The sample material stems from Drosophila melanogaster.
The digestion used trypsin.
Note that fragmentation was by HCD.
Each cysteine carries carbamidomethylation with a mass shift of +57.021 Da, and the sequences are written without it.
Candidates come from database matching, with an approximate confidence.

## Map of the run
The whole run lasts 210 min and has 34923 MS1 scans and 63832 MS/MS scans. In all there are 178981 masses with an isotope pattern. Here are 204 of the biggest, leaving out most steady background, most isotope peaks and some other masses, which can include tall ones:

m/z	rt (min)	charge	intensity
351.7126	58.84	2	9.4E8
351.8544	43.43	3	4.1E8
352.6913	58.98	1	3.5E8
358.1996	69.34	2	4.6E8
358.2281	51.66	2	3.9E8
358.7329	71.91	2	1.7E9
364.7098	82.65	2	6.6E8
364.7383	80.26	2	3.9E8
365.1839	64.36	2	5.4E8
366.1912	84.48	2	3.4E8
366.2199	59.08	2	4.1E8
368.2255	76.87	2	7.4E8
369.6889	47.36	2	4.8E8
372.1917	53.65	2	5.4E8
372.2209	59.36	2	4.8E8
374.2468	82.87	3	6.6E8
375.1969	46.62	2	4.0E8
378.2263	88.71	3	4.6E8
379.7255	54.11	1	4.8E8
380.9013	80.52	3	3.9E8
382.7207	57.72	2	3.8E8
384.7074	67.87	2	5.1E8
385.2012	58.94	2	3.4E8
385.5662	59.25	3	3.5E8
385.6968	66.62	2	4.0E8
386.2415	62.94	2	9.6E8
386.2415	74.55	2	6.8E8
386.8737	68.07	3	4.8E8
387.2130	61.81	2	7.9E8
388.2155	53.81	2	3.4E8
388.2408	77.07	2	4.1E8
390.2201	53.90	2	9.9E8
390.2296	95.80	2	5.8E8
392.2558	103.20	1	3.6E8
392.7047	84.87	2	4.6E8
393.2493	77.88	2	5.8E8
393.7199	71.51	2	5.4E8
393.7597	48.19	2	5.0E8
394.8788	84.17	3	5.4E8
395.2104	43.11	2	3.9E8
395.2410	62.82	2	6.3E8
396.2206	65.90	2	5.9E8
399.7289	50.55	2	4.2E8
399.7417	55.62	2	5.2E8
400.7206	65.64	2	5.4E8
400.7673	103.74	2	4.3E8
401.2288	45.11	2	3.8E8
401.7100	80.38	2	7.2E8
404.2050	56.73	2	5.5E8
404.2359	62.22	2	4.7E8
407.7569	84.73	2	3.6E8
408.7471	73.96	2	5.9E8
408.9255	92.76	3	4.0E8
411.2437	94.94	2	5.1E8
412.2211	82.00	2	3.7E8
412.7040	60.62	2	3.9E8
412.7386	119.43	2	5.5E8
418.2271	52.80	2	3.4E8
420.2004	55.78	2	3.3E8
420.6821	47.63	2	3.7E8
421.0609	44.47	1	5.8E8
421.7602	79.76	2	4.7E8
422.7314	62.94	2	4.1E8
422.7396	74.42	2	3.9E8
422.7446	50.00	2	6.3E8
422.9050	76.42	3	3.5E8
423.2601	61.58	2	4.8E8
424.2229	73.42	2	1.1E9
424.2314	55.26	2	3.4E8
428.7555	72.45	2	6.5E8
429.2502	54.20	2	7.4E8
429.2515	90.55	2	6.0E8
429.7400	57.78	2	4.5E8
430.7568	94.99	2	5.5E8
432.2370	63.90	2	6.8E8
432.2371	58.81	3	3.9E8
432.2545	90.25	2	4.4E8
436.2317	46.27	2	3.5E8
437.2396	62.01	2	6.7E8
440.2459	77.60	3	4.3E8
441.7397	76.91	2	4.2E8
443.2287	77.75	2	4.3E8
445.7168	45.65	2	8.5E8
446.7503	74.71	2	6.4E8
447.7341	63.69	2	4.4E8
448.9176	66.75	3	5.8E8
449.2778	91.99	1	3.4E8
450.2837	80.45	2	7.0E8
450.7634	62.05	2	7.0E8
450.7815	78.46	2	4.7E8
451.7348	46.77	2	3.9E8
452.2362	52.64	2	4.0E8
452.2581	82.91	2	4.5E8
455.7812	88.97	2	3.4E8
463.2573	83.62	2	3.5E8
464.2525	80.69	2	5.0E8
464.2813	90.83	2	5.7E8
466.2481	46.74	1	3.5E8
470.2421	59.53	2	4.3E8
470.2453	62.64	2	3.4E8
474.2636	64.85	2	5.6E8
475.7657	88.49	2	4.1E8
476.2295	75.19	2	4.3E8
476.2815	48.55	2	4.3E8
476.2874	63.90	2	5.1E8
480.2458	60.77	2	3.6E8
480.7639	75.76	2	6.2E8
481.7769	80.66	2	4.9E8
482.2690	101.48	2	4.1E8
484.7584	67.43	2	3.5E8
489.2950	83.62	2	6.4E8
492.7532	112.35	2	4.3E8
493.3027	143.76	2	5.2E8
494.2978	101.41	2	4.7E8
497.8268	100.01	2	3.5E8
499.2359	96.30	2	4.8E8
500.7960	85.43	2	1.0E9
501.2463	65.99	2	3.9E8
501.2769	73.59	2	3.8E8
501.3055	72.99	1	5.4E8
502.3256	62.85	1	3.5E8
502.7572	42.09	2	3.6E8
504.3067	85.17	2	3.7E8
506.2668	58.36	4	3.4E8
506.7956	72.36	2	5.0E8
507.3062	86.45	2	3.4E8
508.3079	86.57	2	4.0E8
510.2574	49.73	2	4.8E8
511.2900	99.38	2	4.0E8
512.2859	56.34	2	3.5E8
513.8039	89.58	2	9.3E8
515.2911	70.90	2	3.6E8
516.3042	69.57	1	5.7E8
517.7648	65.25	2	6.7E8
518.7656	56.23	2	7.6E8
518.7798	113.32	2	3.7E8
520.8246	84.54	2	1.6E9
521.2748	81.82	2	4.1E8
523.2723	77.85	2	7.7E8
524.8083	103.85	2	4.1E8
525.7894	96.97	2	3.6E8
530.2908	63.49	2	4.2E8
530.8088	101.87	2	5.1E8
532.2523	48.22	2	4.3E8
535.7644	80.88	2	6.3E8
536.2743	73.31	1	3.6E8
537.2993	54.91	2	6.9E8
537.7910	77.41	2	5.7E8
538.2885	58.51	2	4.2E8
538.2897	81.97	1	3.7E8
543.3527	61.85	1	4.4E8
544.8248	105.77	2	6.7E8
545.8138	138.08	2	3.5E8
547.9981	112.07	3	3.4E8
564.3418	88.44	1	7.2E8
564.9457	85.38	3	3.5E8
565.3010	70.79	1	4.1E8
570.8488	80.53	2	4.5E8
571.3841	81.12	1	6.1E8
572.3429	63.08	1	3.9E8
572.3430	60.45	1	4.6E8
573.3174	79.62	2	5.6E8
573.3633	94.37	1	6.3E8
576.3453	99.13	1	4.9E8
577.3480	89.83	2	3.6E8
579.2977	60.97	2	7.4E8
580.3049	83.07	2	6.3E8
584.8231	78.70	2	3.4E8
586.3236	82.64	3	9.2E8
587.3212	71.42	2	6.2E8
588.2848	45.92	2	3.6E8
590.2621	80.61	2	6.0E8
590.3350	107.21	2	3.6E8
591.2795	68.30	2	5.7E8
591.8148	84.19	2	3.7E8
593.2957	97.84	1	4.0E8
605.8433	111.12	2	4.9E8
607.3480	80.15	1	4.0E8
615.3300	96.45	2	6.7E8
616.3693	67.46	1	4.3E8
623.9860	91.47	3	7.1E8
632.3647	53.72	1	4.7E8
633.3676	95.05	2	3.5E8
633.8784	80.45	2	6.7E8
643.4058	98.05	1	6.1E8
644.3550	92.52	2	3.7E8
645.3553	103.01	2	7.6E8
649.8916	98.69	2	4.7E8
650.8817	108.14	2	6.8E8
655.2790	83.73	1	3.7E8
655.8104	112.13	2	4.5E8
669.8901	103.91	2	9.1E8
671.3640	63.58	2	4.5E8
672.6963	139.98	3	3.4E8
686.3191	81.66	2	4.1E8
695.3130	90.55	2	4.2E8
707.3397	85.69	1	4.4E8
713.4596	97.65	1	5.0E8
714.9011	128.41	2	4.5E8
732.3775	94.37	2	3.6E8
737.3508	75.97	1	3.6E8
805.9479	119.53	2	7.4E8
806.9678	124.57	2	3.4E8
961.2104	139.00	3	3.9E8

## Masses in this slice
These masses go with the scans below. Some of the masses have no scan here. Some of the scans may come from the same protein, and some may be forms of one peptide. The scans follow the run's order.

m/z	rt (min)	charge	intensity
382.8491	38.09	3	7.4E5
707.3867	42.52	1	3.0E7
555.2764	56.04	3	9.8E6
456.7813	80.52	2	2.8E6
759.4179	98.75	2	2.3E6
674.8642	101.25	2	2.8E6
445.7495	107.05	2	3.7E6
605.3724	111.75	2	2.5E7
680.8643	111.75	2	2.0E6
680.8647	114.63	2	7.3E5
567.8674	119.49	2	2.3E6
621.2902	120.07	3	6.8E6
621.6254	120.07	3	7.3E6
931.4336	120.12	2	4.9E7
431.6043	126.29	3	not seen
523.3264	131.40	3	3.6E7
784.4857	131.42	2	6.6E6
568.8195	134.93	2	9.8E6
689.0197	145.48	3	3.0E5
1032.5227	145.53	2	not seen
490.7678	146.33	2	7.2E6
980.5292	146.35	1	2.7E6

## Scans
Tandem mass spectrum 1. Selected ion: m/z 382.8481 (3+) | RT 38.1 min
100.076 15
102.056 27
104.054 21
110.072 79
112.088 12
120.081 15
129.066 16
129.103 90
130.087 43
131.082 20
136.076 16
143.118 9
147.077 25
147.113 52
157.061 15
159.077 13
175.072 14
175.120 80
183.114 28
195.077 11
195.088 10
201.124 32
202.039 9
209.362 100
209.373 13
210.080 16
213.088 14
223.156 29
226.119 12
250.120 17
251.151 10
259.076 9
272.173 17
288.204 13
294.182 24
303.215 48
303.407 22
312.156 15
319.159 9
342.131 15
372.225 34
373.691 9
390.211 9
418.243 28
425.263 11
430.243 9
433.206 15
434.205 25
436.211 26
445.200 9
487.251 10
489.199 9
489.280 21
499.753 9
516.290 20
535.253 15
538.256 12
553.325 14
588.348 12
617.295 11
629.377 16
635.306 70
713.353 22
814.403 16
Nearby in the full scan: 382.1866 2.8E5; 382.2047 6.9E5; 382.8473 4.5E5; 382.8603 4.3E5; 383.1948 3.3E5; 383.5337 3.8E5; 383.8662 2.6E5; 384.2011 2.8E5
ID: SSSATCQHLR, probability 0.90
Identified fragments:
immonium H: 110.072
immonium R-NH3: 112.088
a2: 147.077
b2-H2O: 157.061
b2: 175.072
y1: 175.120
y2: 288.204
y3: 425.263
y4: 553.325
y5: 713.353
y6: 814.403

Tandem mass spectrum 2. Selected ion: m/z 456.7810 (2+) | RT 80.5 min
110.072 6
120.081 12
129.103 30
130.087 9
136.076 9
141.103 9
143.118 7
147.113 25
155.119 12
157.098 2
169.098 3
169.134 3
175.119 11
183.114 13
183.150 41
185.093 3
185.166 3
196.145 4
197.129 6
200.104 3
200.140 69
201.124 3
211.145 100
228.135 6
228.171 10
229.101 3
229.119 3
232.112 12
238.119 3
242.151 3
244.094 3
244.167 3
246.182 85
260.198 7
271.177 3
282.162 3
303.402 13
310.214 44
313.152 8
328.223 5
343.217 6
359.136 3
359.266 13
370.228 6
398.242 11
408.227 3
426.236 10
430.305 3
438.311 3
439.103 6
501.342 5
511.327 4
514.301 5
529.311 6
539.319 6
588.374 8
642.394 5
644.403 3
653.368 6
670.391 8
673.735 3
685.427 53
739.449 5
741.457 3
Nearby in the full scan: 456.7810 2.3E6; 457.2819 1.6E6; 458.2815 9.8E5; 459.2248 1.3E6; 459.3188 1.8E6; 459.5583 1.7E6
ID: NIPSAGILK, probability 0.99
Identified fragments:
y1-H2O: 129.103
y1-NH3: 130.087
y1: 147.113
a2: 200.140
b2: 228.135
int(AGI): 242.151
y2: 260.198
int(PSAG): 313.152
y7++: 343.217
int(PSAGI): 426.236
y4: 430.305
y5: 501.342
int(PSAGIL): 539.319
y6: 588.374
b7: 653.368
y7: 685.427

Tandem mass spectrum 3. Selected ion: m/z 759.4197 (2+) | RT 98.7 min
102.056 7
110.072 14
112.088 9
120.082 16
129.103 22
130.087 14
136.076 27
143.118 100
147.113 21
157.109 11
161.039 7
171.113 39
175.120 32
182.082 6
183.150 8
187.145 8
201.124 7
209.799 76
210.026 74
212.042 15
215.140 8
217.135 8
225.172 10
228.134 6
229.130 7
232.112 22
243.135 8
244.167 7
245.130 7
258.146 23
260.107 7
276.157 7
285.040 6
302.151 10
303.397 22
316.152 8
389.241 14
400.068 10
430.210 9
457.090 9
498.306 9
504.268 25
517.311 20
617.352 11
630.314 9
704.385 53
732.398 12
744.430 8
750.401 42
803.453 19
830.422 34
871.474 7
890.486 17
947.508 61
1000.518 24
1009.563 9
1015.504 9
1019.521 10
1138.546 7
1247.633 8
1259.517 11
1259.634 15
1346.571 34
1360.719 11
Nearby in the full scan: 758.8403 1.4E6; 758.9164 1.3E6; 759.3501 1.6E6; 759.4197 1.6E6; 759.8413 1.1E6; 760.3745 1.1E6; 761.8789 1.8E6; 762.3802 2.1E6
ID: RIVEMELELGTAR as its M+1 isotope, probability 0.85; else something else, probability 0.15
Identified fragments:
immonium E: 102.056
immonium R-NH3: 112.088
y1-H2O: 157.109
y1: 175.120
y2-NH3: 229.130
b4: 498.306
y5: 517.311
prec-NH3++: 750.401
b7: 871.474
b8: 1000.518
y9: 1019.521
y11: 1247.633
y12: 1360.719

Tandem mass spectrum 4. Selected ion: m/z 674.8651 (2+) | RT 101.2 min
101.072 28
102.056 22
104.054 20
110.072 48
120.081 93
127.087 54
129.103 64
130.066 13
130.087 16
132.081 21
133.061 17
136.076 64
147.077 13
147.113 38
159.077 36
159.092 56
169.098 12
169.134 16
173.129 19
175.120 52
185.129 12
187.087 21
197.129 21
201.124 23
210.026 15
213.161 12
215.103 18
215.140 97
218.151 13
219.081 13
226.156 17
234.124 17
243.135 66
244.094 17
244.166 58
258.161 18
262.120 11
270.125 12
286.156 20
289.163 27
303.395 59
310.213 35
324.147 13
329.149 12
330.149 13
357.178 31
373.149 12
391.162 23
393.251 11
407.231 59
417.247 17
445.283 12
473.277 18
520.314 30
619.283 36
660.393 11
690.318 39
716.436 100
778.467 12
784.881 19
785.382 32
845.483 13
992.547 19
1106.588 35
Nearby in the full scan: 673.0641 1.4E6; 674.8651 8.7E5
ID: IENFEPVIYPK, probability 0.99
Identified fragments:
immonium E: 102.056
immonium F: 120.081
y1-H2O: 129.103
y1-NH3: 130.087
immonium Y: 136.076
y1: 147.113
a2: 215.140
y2-H2O: 226.156
b2: 243.135
y2: 244.166
int(PVI): 310.213
b3: 357.178
int(ENF-H2O): 373.149
int(ENF): 391.162
y3: 407.231
int(PVIY): 473.277
y4: 520.314
y6: 716.436
y7: 845.483
y8: 992.547
y9: 1106.588

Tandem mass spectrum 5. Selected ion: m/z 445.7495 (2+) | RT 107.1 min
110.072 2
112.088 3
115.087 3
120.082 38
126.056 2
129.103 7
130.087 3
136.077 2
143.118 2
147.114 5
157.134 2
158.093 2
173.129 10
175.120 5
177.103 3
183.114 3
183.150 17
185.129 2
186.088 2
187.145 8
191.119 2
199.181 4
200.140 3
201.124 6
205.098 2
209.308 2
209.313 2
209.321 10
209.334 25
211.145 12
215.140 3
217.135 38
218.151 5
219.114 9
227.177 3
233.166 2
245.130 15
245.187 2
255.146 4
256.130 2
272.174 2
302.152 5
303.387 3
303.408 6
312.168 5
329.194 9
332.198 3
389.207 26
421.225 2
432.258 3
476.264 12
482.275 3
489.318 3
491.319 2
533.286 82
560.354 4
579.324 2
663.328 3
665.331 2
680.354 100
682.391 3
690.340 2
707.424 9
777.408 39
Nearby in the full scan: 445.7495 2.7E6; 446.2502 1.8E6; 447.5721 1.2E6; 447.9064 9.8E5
ID: LPFGFGPR, probability 0.99
Identified fragments:
immonium R-NH3: 112.088
immonium F: 120.082
y1-NH3: 158.093
y1: 175.120
int(FG-CO): 177.103
a2: 183.150
int(FG): 205.098
b2: 211.145
int(PF-CO): 217.135
int(PF): 245.130
y2-NH3: 255.146
y2: 272.174
int(PFG): 302.152
y3-NH3: 312.168
y3: 329.194
y7++: 389.207
y4: 476.264
y5: 533.286
y6-NH3: 663.328
y6: 680.354
y7: 777.408

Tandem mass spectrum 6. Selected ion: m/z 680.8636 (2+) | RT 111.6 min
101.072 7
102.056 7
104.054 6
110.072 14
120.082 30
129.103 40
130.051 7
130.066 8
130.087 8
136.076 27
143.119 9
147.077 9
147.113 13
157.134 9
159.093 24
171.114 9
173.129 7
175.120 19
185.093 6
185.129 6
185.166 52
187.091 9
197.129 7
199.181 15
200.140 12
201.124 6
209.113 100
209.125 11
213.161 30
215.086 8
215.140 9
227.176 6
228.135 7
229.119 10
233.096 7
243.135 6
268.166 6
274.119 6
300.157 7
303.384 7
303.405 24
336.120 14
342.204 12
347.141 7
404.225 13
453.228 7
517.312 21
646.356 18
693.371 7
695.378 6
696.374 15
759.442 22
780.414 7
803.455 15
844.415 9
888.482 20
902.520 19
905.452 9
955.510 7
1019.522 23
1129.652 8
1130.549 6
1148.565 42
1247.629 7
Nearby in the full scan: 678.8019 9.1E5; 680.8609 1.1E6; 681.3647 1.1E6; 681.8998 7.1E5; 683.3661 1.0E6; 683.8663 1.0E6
ID: IVEMELELGTAR, probability 0.99
Identified fragments:
immonium E: 102.056
immonium M: 104.054
y1: 175.120
a2: 185.166
b2: 213.161
int(ELG): 300.157
b3: 342.204
y4: 404.225
y5: 517.312
y6: 646.356
y7: 759.442
b7: 844.415
y8: 888.482
y9: 1019.522
y10-H2O: 1130.549
y10: 1148.565
y11: 1247.629

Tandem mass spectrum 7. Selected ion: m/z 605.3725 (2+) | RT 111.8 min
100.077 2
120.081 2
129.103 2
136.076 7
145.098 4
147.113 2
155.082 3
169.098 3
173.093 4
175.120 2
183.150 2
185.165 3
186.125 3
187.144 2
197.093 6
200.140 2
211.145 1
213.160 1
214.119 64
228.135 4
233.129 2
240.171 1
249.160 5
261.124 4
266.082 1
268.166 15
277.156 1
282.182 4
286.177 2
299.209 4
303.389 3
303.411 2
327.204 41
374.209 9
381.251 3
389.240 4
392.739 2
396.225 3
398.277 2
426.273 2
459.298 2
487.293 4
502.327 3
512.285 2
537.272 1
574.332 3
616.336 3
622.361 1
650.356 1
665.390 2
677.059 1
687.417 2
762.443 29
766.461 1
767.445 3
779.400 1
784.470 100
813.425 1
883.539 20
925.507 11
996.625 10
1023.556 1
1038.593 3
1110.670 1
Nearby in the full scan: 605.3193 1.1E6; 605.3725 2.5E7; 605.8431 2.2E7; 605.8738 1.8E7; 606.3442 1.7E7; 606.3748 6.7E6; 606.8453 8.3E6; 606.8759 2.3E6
ID: VNIVPLNALTR, probability 0.99
Identified fragments:
y1: 175.120
int(PL-CO): 183.150
int(IV-CO): 185.165
a2: 186.125
b2-NH3: 197.093
int(NI-CO): 200.140
int(PL): 211.145
int(IV): 213.160
b2: 214.119
int(NI): 228.135
int(ALT-H2O): 268.166
int(ALT): 286.177
a3: 299.209
b3: 327.204
y7++: 392.739
int(PLNA): 396.225
a4: 398.277
b4: 426.273
y5: 574.332
y6: 687.417
y7-H2O: 766.461
y7-NH3: 767.445
y7: 784.470
y8: 883.539
y9: 996.625
y10: 1110.670

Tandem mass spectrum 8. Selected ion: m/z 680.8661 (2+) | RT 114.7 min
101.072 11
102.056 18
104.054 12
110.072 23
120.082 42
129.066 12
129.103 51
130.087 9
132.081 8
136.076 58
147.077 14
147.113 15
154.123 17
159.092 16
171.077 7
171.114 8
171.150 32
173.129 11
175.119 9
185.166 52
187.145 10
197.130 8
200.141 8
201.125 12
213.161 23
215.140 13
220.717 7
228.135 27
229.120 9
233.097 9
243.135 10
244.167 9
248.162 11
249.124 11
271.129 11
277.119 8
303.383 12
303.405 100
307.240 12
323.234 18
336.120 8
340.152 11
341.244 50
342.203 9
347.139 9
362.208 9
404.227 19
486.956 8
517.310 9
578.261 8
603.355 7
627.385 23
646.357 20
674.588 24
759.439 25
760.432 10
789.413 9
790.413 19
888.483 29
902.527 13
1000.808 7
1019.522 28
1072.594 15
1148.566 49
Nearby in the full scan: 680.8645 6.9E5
The same precursor as scan 6, but 3 min later. The peaks in common include scan 6's y1, y4, y5, y6, y7, y8, y9 and y10.
ID: IVEMELELGTAR, probability 0.99
Identified fragments:
immonium E: 102.056
immonium M: 104.054
y1: 175.119
a2: 185.166
b2: 213.161
b3: 342.203
y4: 404.227
y5: 517.310
y6: 646.357
y7: 759.439
y8: 888.483
y9: 1019.522
y10: 1148.566

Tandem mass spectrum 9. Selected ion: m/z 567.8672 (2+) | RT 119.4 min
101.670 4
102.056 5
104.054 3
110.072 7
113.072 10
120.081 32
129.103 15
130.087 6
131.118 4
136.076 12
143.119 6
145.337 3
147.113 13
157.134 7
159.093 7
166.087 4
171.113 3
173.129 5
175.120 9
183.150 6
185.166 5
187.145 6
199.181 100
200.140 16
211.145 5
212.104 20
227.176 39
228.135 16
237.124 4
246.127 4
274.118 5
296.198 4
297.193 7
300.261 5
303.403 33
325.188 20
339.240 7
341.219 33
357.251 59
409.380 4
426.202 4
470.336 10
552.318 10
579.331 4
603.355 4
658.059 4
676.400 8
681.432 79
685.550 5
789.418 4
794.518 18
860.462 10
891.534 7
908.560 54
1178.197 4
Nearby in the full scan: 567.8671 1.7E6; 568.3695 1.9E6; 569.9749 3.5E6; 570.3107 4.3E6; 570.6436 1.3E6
ID: LINLPNIPLK, probability 0.99
Identified fragments:
y1-H2O: 129.103
y1-NH3: 130.087
y1: 147.113
int(LP-CO): 183.150
a2: 199.181
int(IN-CO): 200.140
int(LP): 211.145
int(PN): 212.104
b2: 227.176
int(IN): 228.135
int(NLP): 325.188
y3-H2O: 339.240
b3: 341.219
y3: 357.251
y4: 470.336
y6: 681.432
y7: 794.518
y8-NH3: 891.534
y8: 908.560

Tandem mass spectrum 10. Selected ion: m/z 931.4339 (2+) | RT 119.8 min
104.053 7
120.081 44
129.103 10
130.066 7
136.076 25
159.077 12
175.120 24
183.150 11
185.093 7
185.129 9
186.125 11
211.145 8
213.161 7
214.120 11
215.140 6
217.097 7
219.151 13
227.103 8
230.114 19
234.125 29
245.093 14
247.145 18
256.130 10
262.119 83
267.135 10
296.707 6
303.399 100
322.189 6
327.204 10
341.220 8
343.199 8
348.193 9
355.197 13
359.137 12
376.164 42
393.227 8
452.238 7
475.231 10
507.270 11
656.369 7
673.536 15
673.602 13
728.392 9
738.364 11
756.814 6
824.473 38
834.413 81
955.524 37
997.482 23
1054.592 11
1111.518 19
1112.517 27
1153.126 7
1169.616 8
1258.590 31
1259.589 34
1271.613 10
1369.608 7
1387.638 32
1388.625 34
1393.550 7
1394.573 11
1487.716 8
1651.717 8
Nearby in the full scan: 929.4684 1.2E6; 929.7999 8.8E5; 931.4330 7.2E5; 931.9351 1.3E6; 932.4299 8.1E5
ID: NFNVEFNYPTENAFR, probability 0.99
Identified fragments:
immonium F: 120.081
immonium Y: 136.076
y1: 175.120
int(NV-CO): 186.125
int(NV): 214.120
a2: 234.125
b2-NH3: 245.093
b2: 262.119
y2: 322.189
b3-NH3: 359.137
b3: 376.164
y3: 393.227
b4: 475.231
y4: 507.270
y7: 834.413
y8: 997.482
y9: 1111.518
y10: 1258.590
y10 isotope: 1259.589
y11: 1387.638

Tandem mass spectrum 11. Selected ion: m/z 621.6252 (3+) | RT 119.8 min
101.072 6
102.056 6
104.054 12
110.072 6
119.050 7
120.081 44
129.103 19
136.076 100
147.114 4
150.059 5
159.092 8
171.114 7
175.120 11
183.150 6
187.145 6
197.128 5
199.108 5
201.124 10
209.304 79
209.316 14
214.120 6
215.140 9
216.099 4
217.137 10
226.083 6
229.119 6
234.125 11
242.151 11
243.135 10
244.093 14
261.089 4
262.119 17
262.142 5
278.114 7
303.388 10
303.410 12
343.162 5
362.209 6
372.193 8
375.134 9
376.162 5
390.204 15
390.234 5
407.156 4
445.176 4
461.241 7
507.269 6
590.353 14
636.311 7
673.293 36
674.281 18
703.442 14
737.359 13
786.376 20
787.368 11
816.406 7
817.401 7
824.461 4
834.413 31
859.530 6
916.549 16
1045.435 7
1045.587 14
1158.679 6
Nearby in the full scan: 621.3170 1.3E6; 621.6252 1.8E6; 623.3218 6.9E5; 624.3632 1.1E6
ID: NFNVEFNYPTENAFR as its M+1 isotope, probability 0.98
Identified fragments:
immonium E: 102.056
immonium F: 120.081
immonium Y: 136.076
y1: 175.120
a2: 234.125
b2: 262.119
int(NVE): 343.162
b3: 376.162
y4: 507.269
y5: 636.311
y6: 737.359
y7-H2O: 816.406
y7: 834.413

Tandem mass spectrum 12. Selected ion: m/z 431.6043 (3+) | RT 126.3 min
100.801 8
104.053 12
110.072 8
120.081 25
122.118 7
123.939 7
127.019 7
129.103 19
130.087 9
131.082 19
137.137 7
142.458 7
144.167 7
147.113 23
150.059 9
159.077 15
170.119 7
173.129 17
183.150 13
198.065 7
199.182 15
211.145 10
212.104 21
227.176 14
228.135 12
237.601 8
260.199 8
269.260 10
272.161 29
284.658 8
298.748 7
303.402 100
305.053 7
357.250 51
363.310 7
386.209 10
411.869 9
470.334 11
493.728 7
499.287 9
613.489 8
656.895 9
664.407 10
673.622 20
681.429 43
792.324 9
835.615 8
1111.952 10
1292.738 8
Compared with scan 9, the neutral mass is about 158.07 Da heavier. Recurring here: scan 9's y1, y3, y4 and y6. Moved by the same mass: that scan's b3 to 499.287 (b5 here).
ID: SALINLPNIPLK, probability 0.99
Identified fragments:
y1-H2O: 129.103
y1-NH3: 130.087
a2: 131.082
y1: 147.113
b2: 159.077
y2: 260.199
b3: 272.161
y3: 357.250
y4: 470.334
b5: 499.287
y6-NH3: 664.407
y6: 681.429

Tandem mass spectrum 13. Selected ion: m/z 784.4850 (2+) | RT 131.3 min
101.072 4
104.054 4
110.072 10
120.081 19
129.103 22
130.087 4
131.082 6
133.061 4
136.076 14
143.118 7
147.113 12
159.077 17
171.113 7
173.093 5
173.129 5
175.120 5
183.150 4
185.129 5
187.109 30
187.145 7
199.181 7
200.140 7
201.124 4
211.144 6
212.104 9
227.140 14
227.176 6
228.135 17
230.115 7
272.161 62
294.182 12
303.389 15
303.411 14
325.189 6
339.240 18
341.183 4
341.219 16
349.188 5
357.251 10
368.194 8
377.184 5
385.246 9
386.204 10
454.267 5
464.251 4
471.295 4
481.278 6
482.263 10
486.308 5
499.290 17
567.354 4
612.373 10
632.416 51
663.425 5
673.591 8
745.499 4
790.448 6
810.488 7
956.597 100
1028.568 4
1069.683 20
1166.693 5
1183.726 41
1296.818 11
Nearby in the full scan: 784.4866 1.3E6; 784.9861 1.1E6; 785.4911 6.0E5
Compared with scan 12, the neutral mass is about 275.16 Da heavier. Recurring here: that scan's b2, b3, b5 and y1. Shifted by that mass: that scan's y3 to 632.416 (y5 here), y4 to 745.499 (y6 here), y6 to 956.597 (y8 here).
ID: SALINLPNIPLKFK, probability 0.99
Identified fragments:
immonium F: 120.081
y1-H2O: 129.103
y1-NH3: 130.087
a2: 131.082
y1: 147.113
b2: 159.077
int(LP-CO): 183.150
int(AL): 185.129
int(LI-CO): 199.181
int(IN-CO): 200.140
int(LP): 211.144
int(PN): 212.104
int(LI): 227.176
int(IN): 228.135
b3: 272.161
y2: 294.182
int(NLP): 325.189
int(PLK): 339.240
int(LIN): 341.219
a4: 357.251
b4: 385.246
a5: 471.295
b5-H2O: 481.278
b5-NH3: 482.263
int(PLKF): 486.308
b5: 499.290
b6: 612.373
y5: 632.416
int(PNIPLK): 663.425
y6: 745.499
y8: 956.597
y9: 1069.683
y10-NH3: 1166.693
y10: 1183.726
y11: 1296.818

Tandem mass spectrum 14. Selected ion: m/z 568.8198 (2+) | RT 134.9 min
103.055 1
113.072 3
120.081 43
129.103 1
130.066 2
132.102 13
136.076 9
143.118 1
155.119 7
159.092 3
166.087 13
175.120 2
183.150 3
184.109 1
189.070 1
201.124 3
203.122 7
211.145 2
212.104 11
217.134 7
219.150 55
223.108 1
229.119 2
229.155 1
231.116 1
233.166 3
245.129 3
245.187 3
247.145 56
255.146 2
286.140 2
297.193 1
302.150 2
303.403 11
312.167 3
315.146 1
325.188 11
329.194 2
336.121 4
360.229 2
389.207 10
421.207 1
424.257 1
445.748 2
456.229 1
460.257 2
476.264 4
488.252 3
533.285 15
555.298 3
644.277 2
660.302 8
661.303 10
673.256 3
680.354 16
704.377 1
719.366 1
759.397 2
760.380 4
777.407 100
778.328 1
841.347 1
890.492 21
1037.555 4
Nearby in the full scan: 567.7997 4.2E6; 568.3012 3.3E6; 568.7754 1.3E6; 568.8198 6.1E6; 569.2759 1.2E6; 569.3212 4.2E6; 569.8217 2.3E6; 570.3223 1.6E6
Against scan 5, the neutral mass is about 246.14 Da heavier. The peaks in common include that scan's y1, y3, y4, y5, y6, y7 and y7++.
ID: VFLPFGFGPR, probability 0.99
Identified fragments:
immonium F: 120.081
y1: 175.120
int(LP-CO): 183.150
int(LP): 211.145
int(PF-CO): 217.134
a2: 219.150
int(PF): 245.129
b2: 247.145
y2-NH3: 255.146
int(PFG): 302.150
y3-NH3: 312.167
y3: 329.194
b3: 360.229
y7++: 389.207
y8++: 445.748
y4: 476.264
y5: 533.285
y6: 680.354
y7-NH3: 760.380
y7: 777.407
y8: 890.492
y9: 1037.555

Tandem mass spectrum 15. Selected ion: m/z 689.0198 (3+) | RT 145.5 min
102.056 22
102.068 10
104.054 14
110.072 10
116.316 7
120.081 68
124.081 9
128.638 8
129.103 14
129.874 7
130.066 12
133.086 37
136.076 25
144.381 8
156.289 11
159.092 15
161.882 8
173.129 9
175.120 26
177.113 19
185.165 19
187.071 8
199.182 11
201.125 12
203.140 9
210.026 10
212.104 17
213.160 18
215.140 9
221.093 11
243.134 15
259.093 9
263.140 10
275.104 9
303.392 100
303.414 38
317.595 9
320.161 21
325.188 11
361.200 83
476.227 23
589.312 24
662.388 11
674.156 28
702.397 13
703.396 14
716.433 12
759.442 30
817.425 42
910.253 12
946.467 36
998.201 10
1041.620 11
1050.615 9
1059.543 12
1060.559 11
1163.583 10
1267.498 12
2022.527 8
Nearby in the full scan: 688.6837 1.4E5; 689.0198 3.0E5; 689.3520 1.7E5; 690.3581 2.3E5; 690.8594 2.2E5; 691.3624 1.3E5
ID: YGVVSQEELLEDLLDWR as its M+1 isotope, probability 0.99
Identified fragments:
immonium E: 102.056
immonium Y: 136.076
immonium W: 159.092
y1: 175.120
b2: 221.093
b3: 320.161
y2: 361.200
y3: 476.227
y4: 589.312
y5: 702.397
y5 isotope: 703.396
y6: 817.425
y7: 946.467
y8: 1059.543

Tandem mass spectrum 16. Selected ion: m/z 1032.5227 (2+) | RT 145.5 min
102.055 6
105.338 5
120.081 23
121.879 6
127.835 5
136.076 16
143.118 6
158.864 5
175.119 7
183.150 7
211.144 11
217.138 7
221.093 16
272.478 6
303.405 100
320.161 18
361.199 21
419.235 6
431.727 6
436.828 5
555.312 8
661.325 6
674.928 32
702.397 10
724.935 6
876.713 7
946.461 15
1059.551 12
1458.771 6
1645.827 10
ID: YGVVSQEELLEDLLDWR, probability 0.99
Identified fragments:
immonium E: 102.055
immonium Y: 136.076
y1: 175.119
b2: 221.093
b3: 320.161
y2: 361.199
b4: 419.235
y5: 702.397
y7: 946.461
y8: 1059.551
y13: 1645.827

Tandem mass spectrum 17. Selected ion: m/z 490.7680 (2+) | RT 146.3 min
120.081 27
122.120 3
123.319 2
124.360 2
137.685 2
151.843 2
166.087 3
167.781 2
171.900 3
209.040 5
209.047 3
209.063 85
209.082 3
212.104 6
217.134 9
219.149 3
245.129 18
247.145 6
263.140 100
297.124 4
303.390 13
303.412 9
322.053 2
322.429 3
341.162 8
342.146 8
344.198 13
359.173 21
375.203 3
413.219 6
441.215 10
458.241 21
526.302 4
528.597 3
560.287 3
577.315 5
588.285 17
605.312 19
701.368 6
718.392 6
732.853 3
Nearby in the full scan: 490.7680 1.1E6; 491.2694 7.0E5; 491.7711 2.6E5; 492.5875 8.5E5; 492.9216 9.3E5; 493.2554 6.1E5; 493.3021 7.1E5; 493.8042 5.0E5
ID: NPFVFLPF, probability 0.99
Identified fragments:
immonium F: 120.081
y1: 166.087
b2: 212.104
int(FV-CO): 219.149
y2-H2O: 245.129
int(FV): 247.145
y2: 263.140
b3-H2O: 341.162
b3-NH3: 342.146
int(PFV): 344.198
b3: 359.173
b4-NH3: 441.215
b4: 458.241
a5: 577.315
b5-NH3: 588.285
b5: 605.312
b6-NH3: 701.368
b6: 718.392

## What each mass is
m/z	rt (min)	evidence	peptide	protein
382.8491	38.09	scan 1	SSSATCQHLR	CG33331
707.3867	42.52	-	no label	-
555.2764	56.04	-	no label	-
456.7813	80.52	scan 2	NIPSAGILK	CG33331
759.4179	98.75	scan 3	RIVEMELELGTAR as its M+1 isotope	Cyp12a4 (or a close relative)
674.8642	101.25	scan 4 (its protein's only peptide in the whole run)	IENFEPVIYPK	Gel (rests on one peptide)
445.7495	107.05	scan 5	LPFGFGPR	Cyp12a4 (or a close relative)
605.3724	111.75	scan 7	VNIVPLNALTR	Cyp12a4
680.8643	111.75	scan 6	IVEMELELGTAR	Cyp12a4 (or a close relative)
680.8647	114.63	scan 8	IVEMELELGTAR	Cyp12a4 (or a close relative)
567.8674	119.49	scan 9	LINLPNIPLK	Cyp12a4 (or a close relative)
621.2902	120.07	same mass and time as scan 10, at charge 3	NFNVEFNYPTENAFR	Cyp12a4
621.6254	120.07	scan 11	NFNVEFNYPTENAFR as its M+1 isotope	Cyp12a4
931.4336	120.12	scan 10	NFNVEFNYPTENAFR	Cyp12a4
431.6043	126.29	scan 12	SALINLPNIPLK	Cyp12a4 (or a close relative)
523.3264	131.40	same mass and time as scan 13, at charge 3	SALINLPNIPLKFK	Cyp12a4 (or a close relative)
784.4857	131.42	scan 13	SALINLPNIPLKFK	Cyp12a4 (or a close relative)
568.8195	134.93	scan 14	VFLPFGFGPR	Cyp12a4 (or a close relative)
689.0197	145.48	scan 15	YGVVSQEELLEDLLDWR as its M+1 isotope	CG33331
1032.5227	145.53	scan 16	YGVVSQEELLEDLLDWR	CG33331
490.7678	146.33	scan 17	NPFVFLPF	Cyp12a4 (or a close relative)
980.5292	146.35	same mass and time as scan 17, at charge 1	NPFVFLPF	Cyp12a4 (or a close relative)

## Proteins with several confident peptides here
- Scans 1, 2, 15 and 16: 3 peptides of Phosphatidate cytidylyltransferase, mitochondrial (CG33331, Q8INF2). These scans cover residues 113-129, 254-263 and 319-327 of its 342 residues.
- Scans 3, 5, 6, 7, 8, 9, 10, 11, 12, 13, 14 and 17: 10 peptides of Probable cytochrome P450 12a4, mitochondrial (Cyp12a4, Q9VE00). These scans cover residues 423-433, 468-480, 486-498 and 502-530 of its 536 residues. 8 of the peptides could also come from a close relative.